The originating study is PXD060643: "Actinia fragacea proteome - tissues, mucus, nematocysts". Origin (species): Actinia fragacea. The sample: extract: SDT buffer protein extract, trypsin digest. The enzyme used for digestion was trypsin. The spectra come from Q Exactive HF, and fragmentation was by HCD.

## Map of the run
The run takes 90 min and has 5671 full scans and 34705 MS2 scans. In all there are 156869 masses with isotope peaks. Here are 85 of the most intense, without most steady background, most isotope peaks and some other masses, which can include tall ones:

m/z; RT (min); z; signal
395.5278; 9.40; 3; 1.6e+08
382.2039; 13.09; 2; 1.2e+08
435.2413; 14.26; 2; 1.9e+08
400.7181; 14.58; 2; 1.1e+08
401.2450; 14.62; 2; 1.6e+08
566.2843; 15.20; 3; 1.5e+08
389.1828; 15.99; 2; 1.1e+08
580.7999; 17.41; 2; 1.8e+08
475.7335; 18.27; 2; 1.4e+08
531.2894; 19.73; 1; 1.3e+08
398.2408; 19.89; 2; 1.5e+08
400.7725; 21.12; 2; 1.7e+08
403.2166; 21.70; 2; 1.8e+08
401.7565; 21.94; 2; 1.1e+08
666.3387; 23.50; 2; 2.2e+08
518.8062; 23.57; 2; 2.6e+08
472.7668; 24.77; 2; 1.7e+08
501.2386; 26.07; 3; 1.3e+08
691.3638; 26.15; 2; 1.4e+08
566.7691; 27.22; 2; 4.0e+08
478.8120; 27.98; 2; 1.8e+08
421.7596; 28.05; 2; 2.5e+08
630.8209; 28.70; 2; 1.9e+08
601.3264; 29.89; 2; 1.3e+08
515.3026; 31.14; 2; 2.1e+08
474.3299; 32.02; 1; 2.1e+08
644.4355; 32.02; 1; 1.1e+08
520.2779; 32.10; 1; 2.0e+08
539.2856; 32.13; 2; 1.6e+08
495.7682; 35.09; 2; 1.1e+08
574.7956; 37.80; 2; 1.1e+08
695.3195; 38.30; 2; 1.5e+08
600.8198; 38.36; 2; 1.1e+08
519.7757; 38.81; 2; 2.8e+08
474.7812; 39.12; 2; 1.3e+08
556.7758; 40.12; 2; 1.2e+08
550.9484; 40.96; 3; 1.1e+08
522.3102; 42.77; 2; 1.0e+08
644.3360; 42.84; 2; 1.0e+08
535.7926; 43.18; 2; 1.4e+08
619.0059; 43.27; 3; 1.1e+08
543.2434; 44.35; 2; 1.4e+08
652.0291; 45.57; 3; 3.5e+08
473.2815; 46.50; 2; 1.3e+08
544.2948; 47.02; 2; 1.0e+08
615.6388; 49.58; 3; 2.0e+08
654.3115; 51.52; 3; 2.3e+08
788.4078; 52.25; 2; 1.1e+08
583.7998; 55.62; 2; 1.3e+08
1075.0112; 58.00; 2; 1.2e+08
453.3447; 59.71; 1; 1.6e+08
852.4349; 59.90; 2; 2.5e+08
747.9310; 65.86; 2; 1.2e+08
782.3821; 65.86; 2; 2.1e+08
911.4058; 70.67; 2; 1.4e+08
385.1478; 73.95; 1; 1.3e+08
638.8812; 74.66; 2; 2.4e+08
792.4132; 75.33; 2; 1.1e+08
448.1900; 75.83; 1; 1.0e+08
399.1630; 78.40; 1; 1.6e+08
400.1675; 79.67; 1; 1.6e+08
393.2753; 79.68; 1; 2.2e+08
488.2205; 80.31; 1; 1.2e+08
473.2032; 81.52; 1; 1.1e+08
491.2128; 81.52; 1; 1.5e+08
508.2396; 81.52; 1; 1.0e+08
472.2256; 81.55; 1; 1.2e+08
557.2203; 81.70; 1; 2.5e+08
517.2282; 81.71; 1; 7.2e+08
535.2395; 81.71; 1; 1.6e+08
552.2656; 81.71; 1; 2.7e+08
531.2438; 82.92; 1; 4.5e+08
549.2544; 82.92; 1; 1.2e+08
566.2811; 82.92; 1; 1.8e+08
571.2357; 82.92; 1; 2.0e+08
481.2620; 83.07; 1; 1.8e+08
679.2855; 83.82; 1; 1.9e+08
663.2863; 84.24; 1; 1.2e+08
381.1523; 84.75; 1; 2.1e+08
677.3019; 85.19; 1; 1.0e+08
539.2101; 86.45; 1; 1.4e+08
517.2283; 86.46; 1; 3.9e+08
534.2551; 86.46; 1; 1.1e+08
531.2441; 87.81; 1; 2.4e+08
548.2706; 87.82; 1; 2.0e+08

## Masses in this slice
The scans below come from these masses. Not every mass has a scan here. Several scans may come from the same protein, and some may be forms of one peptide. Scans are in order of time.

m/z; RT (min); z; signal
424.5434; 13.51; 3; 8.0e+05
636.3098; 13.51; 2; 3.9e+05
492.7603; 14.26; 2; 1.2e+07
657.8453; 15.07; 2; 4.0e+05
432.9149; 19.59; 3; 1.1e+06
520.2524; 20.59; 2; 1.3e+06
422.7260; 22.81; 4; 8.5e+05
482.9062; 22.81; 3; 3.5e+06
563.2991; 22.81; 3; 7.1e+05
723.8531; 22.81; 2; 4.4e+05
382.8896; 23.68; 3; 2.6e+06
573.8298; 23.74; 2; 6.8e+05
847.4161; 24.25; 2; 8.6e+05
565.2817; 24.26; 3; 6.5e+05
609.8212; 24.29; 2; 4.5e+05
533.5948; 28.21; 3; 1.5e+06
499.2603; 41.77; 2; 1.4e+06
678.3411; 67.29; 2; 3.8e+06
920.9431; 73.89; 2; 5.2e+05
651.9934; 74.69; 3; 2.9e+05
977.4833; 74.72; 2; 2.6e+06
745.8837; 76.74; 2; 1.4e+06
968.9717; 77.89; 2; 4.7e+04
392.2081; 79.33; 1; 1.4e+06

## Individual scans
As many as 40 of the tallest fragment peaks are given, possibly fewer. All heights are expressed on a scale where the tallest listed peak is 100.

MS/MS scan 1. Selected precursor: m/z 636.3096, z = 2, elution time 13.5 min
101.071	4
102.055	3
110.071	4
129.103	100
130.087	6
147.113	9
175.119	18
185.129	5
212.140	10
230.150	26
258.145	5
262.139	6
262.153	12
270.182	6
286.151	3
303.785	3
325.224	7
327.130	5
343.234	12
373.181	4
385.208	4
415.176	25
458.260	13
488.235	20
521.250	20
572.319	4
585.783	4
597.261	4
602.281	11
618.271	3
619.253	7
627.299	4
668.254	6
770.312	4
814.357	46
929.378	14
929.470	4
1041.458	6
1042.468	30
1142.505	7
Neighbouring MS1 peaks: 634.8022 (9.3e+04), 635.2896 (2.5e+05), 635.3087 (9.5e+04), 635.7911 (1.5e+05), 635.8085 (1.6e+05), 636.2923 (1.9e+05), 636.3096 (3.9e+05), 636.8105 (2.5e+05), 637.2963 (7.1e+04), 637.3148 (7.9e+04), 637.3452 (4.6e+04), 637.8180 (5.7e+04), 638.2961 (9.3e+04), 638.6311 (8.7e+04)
What each peak is:
* 129.10 = y1-H2O
* 814.36 = y7
* 1042.47 = y9
* 230.15 = b2
* 488.24 = y4
* 929.38 = y8
* 458.26 = b4
* 343.23 = b3
* 602.28 = y5
* 212.14 = b2-H2O
* 147.11 = y1
* 325.22 = b3-H2O
* 262.14 = y2
* 130.09 = y1-NH3
* 668.25 = int(PDNPED)
* 327.13 = int(PDN)
* 627.30 = precursor-H2O^2
* 585.78 = y10^2
* 102.06 = immonium E
Sequences that fit: {"TKLDPDNPEDK": "99%"}

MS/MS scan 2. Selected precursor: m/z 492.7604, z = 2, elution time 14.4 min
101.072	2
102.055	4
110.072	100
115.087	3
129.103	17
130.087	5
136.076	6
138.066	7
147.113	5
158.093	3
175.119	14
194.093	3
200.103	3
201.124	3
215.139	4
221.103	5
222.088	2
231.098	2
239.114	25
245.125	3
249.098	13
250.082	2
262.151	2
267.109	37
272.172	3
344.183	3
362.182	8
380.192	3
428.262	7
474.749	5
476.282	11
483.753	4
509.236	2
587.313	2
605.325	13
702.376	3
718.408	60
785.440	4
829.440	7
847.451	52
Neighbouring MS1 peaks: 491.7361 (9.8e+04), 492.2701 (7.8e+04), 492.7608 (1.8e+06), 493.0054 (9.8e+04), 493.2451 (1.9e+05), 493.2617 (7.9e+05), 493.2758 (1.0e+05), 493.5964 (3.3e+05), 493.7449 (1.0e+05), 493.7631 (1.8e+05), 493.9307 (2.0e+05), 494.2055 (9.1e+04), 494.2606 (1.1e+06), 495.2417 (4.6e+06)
What each peak is:
* 110.07 = immonium H
* 718.41 = y6
* 847.45 = y7
* 267.11 = b2
* 239.11 = a2
* 175.12 = y1
* 605.33 = y5
* 249.10 = b2-H2O
* 476.28 = y4
* 829.44 = y7-H2O
* 102.06 = immonium E
* 215.14 = int(TL)
* 483.75 = precursor-H2O^2
* 245.13 = y2-NH3
* 380.19 = b3
* 158.09 = y1-NH3
* 201.12 = int(LS)
* 344.18 = int(LET)
* 262.15 = y2
* 509.24 = b4
* 231.10 = int(ET)
* 587.31 = y5-H2O
Sequences that fit: {"HELETLSR": "99%"}

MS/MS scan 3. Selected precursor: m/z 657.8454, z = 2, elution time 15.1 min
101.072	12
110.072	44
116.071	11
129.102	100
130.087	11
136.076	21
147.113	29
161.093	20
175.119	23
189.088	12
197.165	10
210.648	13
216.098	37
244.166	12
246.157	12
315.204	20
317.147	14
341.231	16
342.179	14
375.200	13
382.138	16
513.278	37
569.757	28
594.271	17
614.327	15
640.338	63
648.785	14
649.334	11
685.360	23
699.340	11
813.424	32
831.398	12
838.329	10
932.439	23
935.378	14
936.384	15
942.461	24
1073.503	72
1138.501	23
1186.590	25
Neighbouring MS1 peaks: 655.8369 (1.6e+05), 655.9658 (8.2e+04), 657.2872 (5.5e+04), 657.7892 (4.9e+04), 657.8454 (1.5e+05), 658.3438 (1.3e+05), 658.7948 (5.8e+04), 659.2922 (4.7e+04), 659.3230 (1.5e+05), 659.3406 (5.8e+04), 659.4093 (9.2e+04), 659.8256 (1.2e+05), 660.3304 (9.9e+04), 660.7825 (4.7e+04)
What each peak is:
* 1073.50 = y10
* 513.28 = y5
* 813.42 = y8
* 1186.59 = y11
* 942.46 = y9
* 685.36 = y7
* 175.12 = y1
* 614.33 = y6
* 342.18 = b6-H2O^2
* 101.07 = immonium Q
* 649.33 = precursor-NH3^2
Sequences that fit: {"KLMEQATPSPGR": "99%"}

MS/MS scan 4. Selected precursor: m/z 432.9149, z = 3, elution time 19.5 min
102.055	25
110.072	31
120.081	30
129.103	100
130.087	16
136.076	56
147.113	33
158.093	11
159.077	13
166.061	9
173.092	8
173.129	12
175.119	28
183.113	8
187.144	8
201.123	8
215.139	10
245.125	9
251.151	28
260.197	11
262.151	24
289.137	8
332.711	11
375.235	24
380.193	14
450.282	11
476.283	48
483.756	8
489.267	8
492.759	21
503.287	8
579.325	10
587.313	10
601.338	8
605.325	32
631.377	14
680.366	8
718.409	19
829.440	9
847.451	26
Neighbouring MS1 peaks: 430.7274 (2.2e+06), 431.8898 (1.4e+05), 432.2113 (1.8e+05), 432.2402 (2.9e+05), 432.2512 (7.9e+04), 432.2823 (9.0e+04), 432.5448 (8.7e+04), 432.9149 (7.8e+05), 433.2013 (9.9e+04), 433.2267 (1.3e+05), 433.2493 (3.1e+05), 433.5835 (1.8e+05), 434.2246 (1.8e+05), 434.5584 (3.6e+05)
Against scan 2, this peptide measures about 312.22 Da heavier. The peaks in common include that scan's y1, y2, y4, y5, y6 and y7. Shifted by that mass: scan 2's b2 to 579.33 (b5 here).
What each peak is:
* 476.28 = y4
* 605.33 = y5
* 110.07 = immonium H
* 175.12 = y1
* 251.15 = int(LH)
* 847.45 = y7
* 102.06 = immonium E
* 375.24 = y3
* 262.15 = y2
* 492.76 = y8^2
* 718.41 = y6
* 380.19 = int(LHE)
* 173.13 = int(LS-CO)
* 158.09 = y1-NH3
* 450.28 = b4
* 579.33 = b5
* 587.31 = y5-H2O
* 215.14 = int(TL)
* 245.13 = y2-NH3
* 829.44 = y7-H2O
* 201.12 = int(LS)
* 187.14 = int(TL-CO)
* 183.11 = b2-NH3
* 483.76 = y8-H2O^2
Sequences that fit: {"AKLHELETLSR": "98%"}

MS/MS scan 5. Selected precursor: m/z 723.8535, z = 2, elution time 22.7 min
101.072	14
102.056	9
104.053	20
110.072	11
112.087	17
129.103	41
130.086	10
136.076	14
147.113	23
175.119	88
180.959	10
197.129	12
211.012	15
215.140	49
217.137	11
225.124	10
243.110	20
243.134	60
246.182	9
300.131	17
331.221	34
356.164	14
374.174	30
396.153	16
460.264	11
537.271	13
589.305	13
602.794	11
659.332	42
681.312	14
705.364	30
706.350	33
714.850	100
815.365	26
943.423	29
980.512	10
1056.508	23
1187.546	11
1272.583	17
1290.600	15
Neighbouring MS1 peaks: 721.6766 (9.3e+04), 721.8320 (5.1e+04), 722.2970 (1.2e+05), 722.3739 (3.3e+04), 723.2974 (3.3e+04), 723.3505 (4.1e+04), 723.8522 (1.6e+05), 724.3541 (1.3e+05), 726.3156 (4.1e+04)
What each peak is:
* 714.85 = precursor-H2O^2
* 175.12 = y1
* 243.13 = b2
* 215.14 = a2
* 659.33 = y10^2
* 331.22 = y2
* 374.17 = b3
* 943.42 = y7-NH3
* 815.37 = y6-NH3
* 1056.51 = y8-NH3
* 243.11 = int(QN)
* 104.05 = immonium M
* 1272.58 = b10
* 112.09 = immonium R-NH3
* 101.07 = immonium Q
* 356.16 = b3-H2O
* 589.31 = y4
* 537.27 = y8^2
* 1187.55 = y9-NH3
* 602.79 = y9^2
* 460.26 = y3
* 225.12 = b2-H2O
* 102.06 = a1
Sequences that fit: {"ELMLQNEEERR": "99%"}

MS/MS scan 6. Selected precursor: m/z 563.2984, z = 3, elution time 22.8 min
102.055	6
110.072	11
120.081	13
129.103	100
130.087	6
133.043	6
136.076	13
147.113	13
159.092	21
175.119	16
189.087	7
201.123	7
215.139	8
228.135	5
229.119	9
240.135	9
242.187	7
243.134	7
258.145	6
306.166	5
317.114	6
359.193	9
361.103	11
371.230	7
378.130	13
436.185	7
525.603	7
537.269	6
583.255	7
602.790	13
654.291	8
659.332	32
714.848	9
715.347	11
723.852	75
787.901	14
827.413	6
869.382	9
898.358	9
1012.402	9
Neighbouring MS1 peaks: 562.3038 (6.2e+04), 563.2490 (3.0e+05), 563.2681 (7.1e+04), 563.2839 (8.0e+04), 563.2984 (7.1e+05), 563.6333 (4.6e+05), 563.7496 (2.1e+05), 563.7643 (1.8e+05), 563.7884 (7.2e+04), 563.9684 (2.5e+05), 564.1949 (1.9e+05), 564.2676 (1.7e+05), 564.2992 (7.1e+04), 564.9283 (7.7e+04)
Relative to scan 5, the neutral mass is about 241.18 Da heavier. Recurring here: that scan's y1, y8^2, y9^2 and y10^2.
What each peak is:
* 723.85 = y11^2
* 659.33 = y10^2
* 175.12 = y1
* 787.90 = y12^2
* 602.79 = y9^2
* 715.35 = y11-NH3^2
* 714.85 = y11-H2O^2
* 242.19 = b2
* 525.60 = y12^3
* 371.23 = b3
* 537.27 = y8^2
* 102.06 = immonium E
Sequences that fit: {"LKELMLQNEEERR": "98%"}

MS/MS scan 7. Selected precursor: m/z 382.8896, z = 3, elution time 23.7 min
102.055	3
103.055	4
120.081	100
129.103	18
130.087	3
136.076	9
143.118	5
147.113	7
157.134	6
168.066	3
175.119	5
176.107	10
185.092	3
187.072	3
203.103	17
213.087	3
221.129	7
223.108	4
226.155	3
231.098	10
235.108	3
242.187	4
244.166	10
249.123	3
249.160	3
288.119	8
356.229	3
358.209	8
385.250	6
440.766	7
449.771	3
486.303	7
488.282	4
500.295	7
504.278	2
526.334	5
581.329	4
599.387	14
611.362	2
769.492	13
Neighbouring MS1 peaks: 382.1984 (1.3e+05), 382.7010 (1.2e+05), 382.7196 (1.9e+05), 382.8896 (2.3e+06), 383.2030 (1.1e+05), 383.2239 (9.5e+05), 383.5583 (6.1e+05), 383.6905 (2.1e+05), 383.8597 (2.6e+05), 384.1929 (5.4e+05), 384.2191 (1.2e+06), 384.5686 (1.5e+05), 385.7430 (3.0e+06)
What each peak is:
* 120.08 = immonium F
* 129.10 = y1-H2O
* 203.10 = int(TE-CO)
* 599.39 = y5
* 769.49 = y7
* 231.10 = int(TE)
* 244.17 = y2
* 288.12 = int(TEG)
* 358.21 = y3
* 486.30 = y4
* 440.77 = y8-H2O^2
* 500.30 = y9^2
* 221.13 = a2
* 147.11 = y1
* 385.25 = y7^2
* 242.19 = int(LK)
* 130.09 = y1-NH3
* 226.16 = y2-H2O
* 449.77 = y8^2
* 102.06 = immonium E
* 213.09 = int(TE-H2O)
* 249.12 = b2
* 187.07 = int(EG)
* 356.23 = int(LKN)
Sequences that fit: {"FTEGILKNPK": "99%"}

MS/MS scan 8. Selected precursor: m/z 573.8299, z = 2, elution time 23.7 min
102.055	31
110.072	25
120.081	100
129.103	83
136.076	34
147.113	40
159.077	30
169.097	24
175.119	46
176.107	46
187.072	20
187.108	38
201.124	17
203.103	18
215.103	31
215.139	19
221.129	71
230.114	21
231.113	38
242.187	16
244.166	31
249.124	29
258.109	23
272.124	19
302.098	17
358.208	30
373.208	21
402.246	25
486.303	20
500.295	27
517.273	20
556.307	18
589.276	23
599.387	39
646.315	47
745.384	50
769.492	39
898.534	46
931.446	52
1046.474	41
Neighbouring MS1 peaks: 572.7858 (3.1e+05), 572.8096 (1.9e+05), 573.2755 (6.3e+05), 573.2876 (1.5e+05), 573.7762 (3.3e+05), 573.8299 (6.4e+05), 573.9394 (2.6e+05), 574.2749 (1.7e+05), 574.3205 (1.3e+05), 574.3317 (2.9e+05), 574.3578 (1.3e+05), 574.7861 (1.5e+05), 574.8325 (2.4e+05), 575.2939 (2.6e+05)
The same neutral mass as scan 7, at another charge and at about the same time. Shared peaks include that scan's b2, y1, y2, y3, y4, y5, y7 and y9^2.
What each peak is:
* 120.08 = immonium F
* 129.10 = y1-H2O
* 221.13 = a2
* 898.53 = y8
* 147.11 = y1
* 599.39 = y5
* 769.49 = y7
* 231.11 = b2-H2O
* 102.06 = immonium E
* 244.17 = y2
* 358.21 = y3
* 249.12 = b2
* 500.30 = y9^2
* 486.30 = y4
Sequences that fit: {"FTEGILKNPK": "99%"}

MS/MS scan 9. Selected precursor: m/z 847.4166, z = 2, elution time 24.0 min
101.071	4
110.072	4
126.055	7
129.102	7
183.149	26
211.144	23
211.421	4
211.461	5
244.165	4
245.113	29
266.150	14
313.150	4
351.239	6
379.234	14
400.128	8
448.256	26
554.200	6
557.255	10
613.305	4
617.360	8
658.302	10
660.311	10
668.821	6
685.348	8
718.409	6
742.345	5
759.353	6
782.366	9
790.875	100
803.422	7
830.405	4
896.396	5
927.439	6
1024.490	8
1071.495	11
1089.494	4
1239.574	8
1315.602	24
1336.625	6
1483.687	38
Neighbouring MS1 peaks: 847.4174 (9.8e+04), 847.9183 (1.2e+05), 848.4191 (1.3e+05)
What each peak is:
* 790.88 = y15^2
* 1483.69 = y14
* 245.11 = y2
* 183.15 = a2
* 1315.60 = y12
* 211.14 = b2
* 379.23 = b4
* 266.15 = int(PPA)
* 1071.50 = y10-H2O
* 658.30 = y12^2
* 557.26 = y5
* 782.37 = y7-H2O
* 685.35 = y6
* 351.24 = a4
* 742.35 = y14^2
* 1089.49 = y10
* 313.15 = int(PSQ)
* 101.07 = immonium Q
Sequences that fit: {"IPPAPESTTDKPSQPE": "90%"}

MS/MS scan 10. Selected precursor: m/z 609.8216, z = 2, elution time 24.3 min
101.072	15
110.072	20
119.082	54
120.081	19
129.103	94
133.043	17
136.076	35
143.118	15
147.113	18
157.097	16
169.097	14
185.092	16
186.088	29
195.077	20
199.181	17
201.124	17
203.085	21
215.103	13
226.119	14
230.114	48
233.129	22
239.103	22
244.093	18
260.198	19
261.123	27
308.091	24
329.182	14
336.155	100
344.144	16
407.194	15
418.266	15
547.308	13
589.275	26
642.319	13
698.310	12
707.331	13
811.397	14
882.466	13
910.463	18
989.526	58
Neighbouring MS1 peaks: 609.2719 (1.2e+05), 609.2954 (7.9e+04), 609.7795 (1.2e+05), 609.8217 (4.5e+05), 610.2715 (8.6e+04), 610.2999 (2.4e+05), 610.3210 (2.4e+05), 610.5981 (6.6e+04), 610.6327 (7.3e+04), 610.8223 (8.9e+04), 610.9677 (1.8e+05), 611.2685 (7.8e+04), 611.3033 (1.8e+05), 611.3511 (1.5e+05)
What each peak is:
* 989.53 = y9
* 230.11 = b2
* 260.20 = y2
* 101.07 = immonium Q
* 418.27 = y4
* 547.31 = y5
Sequences that fit: {"TQSQNLESAKL": "80%", "none of these": "20%"}

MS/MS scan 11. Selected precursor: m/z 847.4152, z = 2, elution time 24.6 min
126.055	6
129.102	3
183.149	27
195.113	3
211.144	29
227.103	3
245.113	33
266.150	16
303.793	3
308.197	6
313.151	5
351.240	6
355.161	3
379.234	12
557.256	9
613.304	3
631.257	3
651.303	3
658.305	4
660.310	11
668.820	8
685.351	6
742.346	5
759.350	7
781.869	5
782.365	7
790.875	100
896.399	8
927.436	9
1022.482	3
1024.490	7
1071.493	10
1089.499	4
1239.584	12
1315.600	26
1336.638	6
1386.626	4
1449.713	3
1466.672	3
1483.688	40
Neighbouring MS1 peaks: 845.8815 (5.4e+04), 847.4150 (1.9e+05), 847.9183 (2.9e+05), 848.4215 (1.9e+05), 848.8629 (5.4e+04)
The same precursor as scan 9. Shared peaks include scan 9's y5, y6, y10, y12, y12^2, y14, y14^2 and y15^2.
What each peak is:
* 790.88 = y15^2
* 1483.69 = y14
* 245.11 = y2
* 211.14 = b2
* 183.15 = a2
* 1315.60 = y12
* 266.15 = int(PPA)
* 379.23 = b4
* 1071.49 = y10-H2O
* 557.26 = y5
* 782.37 = y7-H2O
* 685.35 = y6
* 308.20 = b3
* 351.24 = a4
* 313.15 = int(PSQ)
* 742.35 = y14^2
* 781.87 = y15-H2O^2
* 658.31 = y12^2
* 1386.63 = y13
* 1089.50 = y10
* 631.26 = int(PESTTD)
* 195.11 = int(PP)
* 1466.67 = y14-NH3
* 227.10 = y2-H2O
* 355.16 = y3-H2O
* 1449.71 = b14
Sequences that fit: {"IPPAPESTTDKPSQPE": "99%"}

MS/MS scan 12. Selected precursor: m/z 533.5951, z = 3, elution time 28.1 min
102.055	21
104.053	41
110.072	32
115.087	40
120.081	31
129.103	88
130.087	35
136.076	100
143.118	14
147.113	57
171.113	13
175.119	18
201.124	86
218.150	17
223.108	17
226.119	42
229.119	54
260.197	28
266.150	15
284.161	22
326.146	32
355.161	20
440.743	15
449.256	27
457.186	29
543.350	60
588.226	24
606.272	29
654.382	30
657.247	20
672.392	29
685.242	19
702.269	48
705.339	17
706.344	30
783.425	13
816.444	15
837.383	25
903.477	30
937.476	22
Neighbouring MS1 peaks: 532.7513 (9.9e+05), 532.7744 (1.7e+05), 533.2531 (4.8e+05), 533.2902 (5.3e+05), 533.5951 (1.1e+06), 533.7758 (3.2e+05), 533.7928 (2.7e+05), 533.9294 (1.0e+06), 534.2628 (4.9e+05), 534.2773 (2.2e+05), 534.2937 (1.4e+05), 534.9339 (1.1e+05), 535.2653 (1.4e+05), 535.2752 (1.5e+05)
What each peak is: no assignments
Sequences that fit: unidentified

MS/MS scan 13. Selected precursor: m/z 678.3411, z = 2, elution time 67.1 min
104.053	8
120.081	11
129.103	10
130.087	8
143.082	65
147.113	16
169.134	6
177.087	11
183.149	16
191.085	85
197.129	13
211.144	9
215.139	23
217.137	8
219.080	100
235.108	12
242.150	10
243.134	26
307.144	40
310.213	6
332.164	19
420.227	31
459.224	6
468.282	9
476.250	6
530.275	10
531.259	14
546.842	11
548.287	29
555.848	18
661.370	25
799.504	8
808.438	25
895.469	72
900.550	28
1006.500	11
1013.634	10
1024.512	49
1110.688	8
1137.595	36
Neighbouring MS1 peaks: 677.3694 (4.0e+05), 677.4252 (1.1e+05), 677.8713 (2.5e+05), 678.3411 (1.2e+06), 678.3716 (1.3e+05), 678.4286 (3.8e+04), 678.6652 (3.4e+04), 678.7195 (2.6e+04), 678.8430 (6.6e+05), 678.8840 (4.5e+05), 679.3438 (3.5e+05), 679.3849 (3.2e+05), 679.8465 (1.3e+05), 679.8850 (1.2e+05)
What each peak is:
* 219.08 = b2
* 191.09 = a2
* 895.47 = y7
* 1024.51 = y8
* 1137.60 = y9
* 243.13 = int(LE)
* 661.37 = y5
* 808.44 = y6
* 215.14 = int(LE-CO)
* 332.16 = b3
* 147.11 = y1
* 235.11 = int(SF)
* 120.08 = immonium F
* 1006.50 = y8-H2O
* 242.15 = int(QL)
* 129.10 = y1-H2O
* 104.05 = immonium M
* 130.09 = y1-NH3
Sequences that fit: {"SMLESFVQLC[Propionamide]K": "70%", "none of these": "30%"}

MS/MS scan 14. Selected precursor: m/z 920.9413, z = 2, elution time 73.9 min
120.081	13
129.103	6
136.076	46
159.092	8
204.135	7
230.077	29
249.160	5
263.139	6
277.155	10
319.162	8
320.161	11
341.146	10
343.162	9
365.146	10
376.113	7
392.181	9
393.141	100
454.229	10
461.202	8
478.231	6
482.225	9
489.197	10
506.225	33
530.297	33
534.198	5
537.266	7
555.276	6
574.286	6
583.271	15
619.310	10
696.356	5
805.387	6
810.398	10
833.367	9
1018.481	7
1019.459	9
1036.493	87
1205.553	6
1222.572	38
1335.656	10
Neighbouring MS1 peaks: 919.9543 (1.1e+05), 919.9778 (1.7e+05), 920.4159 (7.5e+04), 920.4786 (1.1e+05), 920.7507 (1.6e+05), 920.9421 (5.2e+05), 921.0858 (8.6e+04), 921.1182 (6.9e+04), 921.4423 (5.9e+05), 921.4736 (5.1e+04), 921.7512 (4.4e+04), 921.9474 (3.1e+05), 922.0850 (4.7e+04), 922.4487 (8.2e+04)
What each peak is:
* 393.14 = b3
* 1036.49 = y9
* 136.08 = immonium Y
* 1222.57 = y10
* 506.23 = b4
* 230.08 = b2
* 583.27 = y5
* 489.20 = b4-NH3
* 277.16 = int(YL)
* 810.40 = y7
* 619.31 = b5
* 454.23 = int(PENL)
* 1335.66 = y11
* 341.15 = int(PEN)
* 365.15 = a3
* 1019.46 = y9-NH3
* 392.18 = int(DYL)
* 482.23 = y4
* 159.09 = immonium W
* 319.16 = y3
* 1018.48 = y9-H2O
* 204.14 = y2
* 376.11 = b3-NH3
* 555.28 = int(PENLT)
* 805.39 = b6
* 129.10 = y1-H2O
* 478.23 = a4
* 1205.55 = y10-NH3
* 249.16 = int(YL-CO)
* 696.36 = y6
Sequences that fit: {"NDYLLWPENLTYDGK": "99%"}

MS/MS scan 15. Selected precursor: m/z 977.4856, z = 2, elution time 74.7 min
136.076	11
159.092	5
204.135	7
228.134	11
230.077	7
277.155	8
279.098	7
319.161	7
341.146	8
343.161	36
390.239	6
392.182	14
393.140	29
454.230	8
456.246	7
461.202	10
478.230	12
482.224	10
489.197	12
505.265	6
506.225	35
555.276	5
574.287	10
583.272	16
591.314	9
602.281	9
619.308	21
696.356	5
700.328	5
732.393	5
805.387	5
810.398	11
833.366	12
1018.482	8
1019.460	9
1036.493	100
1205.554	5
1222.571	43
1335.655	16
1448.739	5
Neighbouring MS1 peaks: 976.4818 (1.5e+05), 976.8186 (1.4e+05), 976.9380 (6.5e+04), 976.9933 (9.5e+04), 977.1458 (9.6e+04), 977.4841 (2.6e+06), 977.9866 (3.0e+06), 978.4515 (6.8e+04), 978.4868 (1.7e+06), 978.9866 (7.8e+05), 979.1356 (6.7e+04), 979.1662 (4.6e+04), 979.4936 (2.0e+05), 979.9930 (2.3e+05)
Against scan 14, the neutral mass is about 113.09 Da heavier. The peaks in common include scan 14's y3, y4, y5, y6, y7, y9, y10 and y11. Moved by the same mass: that scan's b2 to 343.16 (b3 here), b3 to 506.23 (b4 here), b4 to 619.31 (b5 here), b5 to 732.39 (b6 here).
What each peak is:
* 1036.49 = y9
* 1222.57 = y10
* 343.16 = b3
* 506.23 = b4
* 393.14 = int(NDY)
* 619.31 = b5
* 1335.66 = y11
* 583.27 = y5
* 392.18 = int(DYL)
* 489.20 = b4-NH3
* 478.23 = a4
* 228.13 = b2
* 136.08 = immonium Y
* 810.40 = y7
* 482.22 = y4
* 591.31 = a5
* 602.28 = b5-NH3
* 1019.46 = y9-NH3
* 454.23 = int(PENL)
* 341.15 = int(PEN)
* 277.16 = int(YL)
* 1018.48 = y9-H2O
* 204.14 = y2
* 279.10 = int(DY)
* 319.16 = y3
* 230.08 = int(ND)
* 505.27 = int(DYLL)
* 390.24 = int(YLL)
* 1205.55 = y10-NH3
* 1448.74 = y12
* 696.36 = y6
* 555.28 = int(PENLT)
* 159.09 = immonium W
* 732.39 = b6
Sequences that fit: {"INDYLLWPENLTYDGK": "99%"}

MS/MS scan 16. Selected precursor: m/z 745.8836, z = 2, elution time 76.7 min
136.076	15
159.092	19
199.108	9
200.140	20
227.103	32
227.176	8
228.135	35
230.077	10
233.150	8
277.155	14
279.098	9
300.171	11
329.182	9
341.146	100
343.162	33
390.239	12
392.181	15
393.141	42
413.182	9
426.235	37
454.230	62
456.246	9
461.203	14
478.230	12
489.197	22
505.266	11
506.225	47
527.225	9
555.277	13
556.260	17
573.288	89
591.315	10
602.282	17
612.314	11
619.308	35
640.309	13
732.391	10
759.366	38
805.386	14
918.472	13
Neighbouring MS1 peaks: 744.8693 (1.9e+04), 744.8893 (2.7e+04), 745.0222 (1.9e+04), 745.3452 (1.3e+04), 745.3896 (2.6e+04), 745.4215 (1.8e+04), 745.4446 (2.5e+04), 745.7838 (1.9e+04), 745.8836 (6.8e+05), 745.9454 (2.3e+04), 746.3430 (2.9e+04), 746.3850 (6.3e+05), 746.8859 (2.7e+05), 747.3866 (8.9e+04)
Relative to scan 15, the neutral mass is about 463.20 Da lighter. Shared peaks include scan 15's b2, b3, b4, b5 and b6. Moved by the same mass: scan 15's y6 to 233.15 (y2 here), y9 to 573.29 (y5 here), y10 to 759.37 (y6 here).
What each peak is:
* 341.15 = int(PEN)
* 573.29 = y5
* 454.23 = int(PENL)
* 506.23 = b4
* 393.14 = int(NDY)
* 759.37 = y6
* 228.14 = b2
* 619.31 = b5
* 343.16 = b3
* 227.10 = int(PE)
* 489.20 = b4-NH3
* 200.14 = a2
* 159.09 = immonium W
* 556.26 = y5-NH3
* 602.28 = b5-NH3
* 136.08 = immonium Y
* 392.18 = int(DYL)
* 277.16 = int(YL)
* 918.47 = b7
* 555.28 = y5-H2O
* 478.23 = a4
* 390.24 = int(YLL)
* 505.27 = int(DYLL)
* 300.17 = int(LW)
* 230.08 = int(ND)
* 591.32 = a5
* 732.39 = b6
* 527.23 = int(WPEN)
* 199.11 = int(PE-CO)
* 413.18 = int(WPE)
* 279.10 = int(DY)
* 329.18 = y3-H2O
* 227.18 = int(LL)
* 233.15 = y2
Sequences that fit: {"INDYLLWPENLT": "99%"}

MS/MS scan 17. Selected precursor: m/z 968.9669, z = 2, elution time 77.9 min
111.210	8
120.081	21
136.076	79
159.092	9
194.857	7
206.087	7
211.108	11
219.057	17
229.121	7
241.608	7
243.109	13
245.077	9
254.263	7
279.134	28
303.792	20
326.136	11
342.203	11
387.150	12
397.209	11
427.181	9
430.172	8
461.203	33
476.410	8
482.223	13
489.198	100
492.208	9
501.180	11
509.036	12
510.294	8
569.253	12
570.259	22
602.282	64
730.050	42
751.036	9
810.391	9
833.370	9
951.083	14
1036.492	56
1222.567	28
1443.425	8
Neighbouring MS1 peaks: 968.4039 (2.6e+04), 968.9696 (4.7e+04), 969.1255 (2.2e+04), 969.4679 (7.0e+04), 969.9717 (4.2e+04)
Compared with scan 15, this peptide measures about 17.04 Da lighter. The peaks in common include that scan's y4, y7, y9 and y10. Shifted by that mass: that scan's b4 to 489.20, b5 to 602.28.
What each peak is:
* 489.20 = b4
* 136.08 = immonium Y
* 602.28 = b5
* 1036.49 = y9
* 461.20 = a4
* 1222.57 = y10
* 482.22 = y4
* 326.14 = b3
* 211.11 = b2
* 159.09 = immonium W
* 810.39 = y7
Sequences that fit: {"IN[Ammonia-loss]DYLLWPENLTYDGK": "70%", "none of these": "30%"}

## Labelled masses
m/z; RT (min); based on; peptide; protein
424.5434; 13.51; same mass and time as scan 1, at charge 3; TKLDPDNPEDK; Elongation factor 1-gamma (A0A6P8HTP2)
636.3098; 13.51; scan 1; TKLDPDNPEDK; Elongation factor 1-gamma (A0A6P8HTP2)
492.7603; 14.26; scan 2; HELETLSR; Myosin-10-like (A0A6P8J216)
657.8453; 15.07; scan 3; KLMEQATPSPGR; SH3 domain-containing kinase-binding protein 1-like (A0A6P8IQS6)
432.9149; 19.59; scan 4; AKLHELETLSR; Myosin-10-like (A0A6P8J216)
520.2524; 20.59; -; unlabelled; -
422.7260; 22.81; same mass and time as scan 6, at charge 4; LKELMLQNEEERR; Myosin-10-like (A0A6P8J216)
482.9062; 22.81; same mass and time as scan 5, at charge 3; ELMLQNEEERR; Myosin-10-like (A0A6P8J216)
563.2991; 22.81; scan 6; LKELMLQNEEERR; Myosin-10-like (A0A6P8J216)
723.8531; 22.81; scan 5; ELMLQNEEERR; Myosin-10-like (A0A6P8J216)
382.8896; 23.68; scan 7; FTEGILKNPK; Hsc70-interacting protein-like isoform X1 (A0A6P8H644)
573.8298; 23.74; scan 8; FTEGILKNPK; Hsc70-interacting protein-like isoform X1 (A0A6P8H644)
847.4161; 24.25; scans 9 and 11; IPPAPESTTDKPSQPE; Hsc70-interacting protein-like isoform X1 (A0A6P8H644)
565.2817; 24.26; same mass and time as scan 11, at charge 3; IPPAPESTTDKPSQPE; Hsc70-interacting protein-like isoform X1 (A0A6P8H644)
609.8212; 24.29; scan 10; TQSQNLESAKL (uncertain); Myosin-10-like (A0A6P8J216), if the peptide is right
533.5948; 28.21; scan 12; unlabelled; -
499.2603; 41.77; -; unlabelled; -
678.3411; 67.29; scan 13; SMLESFVQLC[Propionamide]K (uncertain); Hsc70-interacting protein-like isoform X1 (A0A6P8H644), if the peptide is right
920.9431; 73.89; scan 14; NDYLLWPENLTYDGK; Elongation factor 1-gamma (A0A6P8HTP2)
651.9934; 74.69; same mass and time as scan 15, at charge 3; INDYLLWPENLTYDGK; Elongation factor 1-gamma (A0A6P8HTP2)
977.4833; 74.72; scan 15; INDYLLWPENLTYDGK; Elongation factor 1-gamma (A0A6P8HTP2)
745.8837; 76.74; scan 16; INDYLLWPENLT; Elongation factor 1-gamma (A0A6P8HTP2)
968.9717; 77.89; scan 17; IN[Ammonia-loss]DYLLWPENLTYDGK (uncertain); Elongation factor 1-gamma (A0A6P8HTP2), if the peptide is right
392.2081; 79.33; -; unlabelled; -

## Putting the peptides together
- Scans 1, 14, 15 and 16: 4 peptides of Elongation factor 1-gamma (LOC116295945, A0A6P8HTP2, Actinia tenebrosa). These scans cover residues 382-392 and 395-410 of its 419 residues. Scan 17 may belong here too.
- Scans 2, 4, 5 and 6: 4 peptides of Myosin-10-like (LOC116307794, A0A6P8J216, Actinia tenebrosa). These scans cover residues 1787-1797 and 1839-1851 of its 1961 residues. Scan 10 may belong here too.
- Scans 7, 8, 9 and 11: 2 peptides of Hsc70-interacting protein-like isoform X1 (LOC116288312, A0A6P8H644, Actinia tenebrosa). These scans cover residues 42-57 and 147-156 of its 465 residues. Scan 13 may belong here too.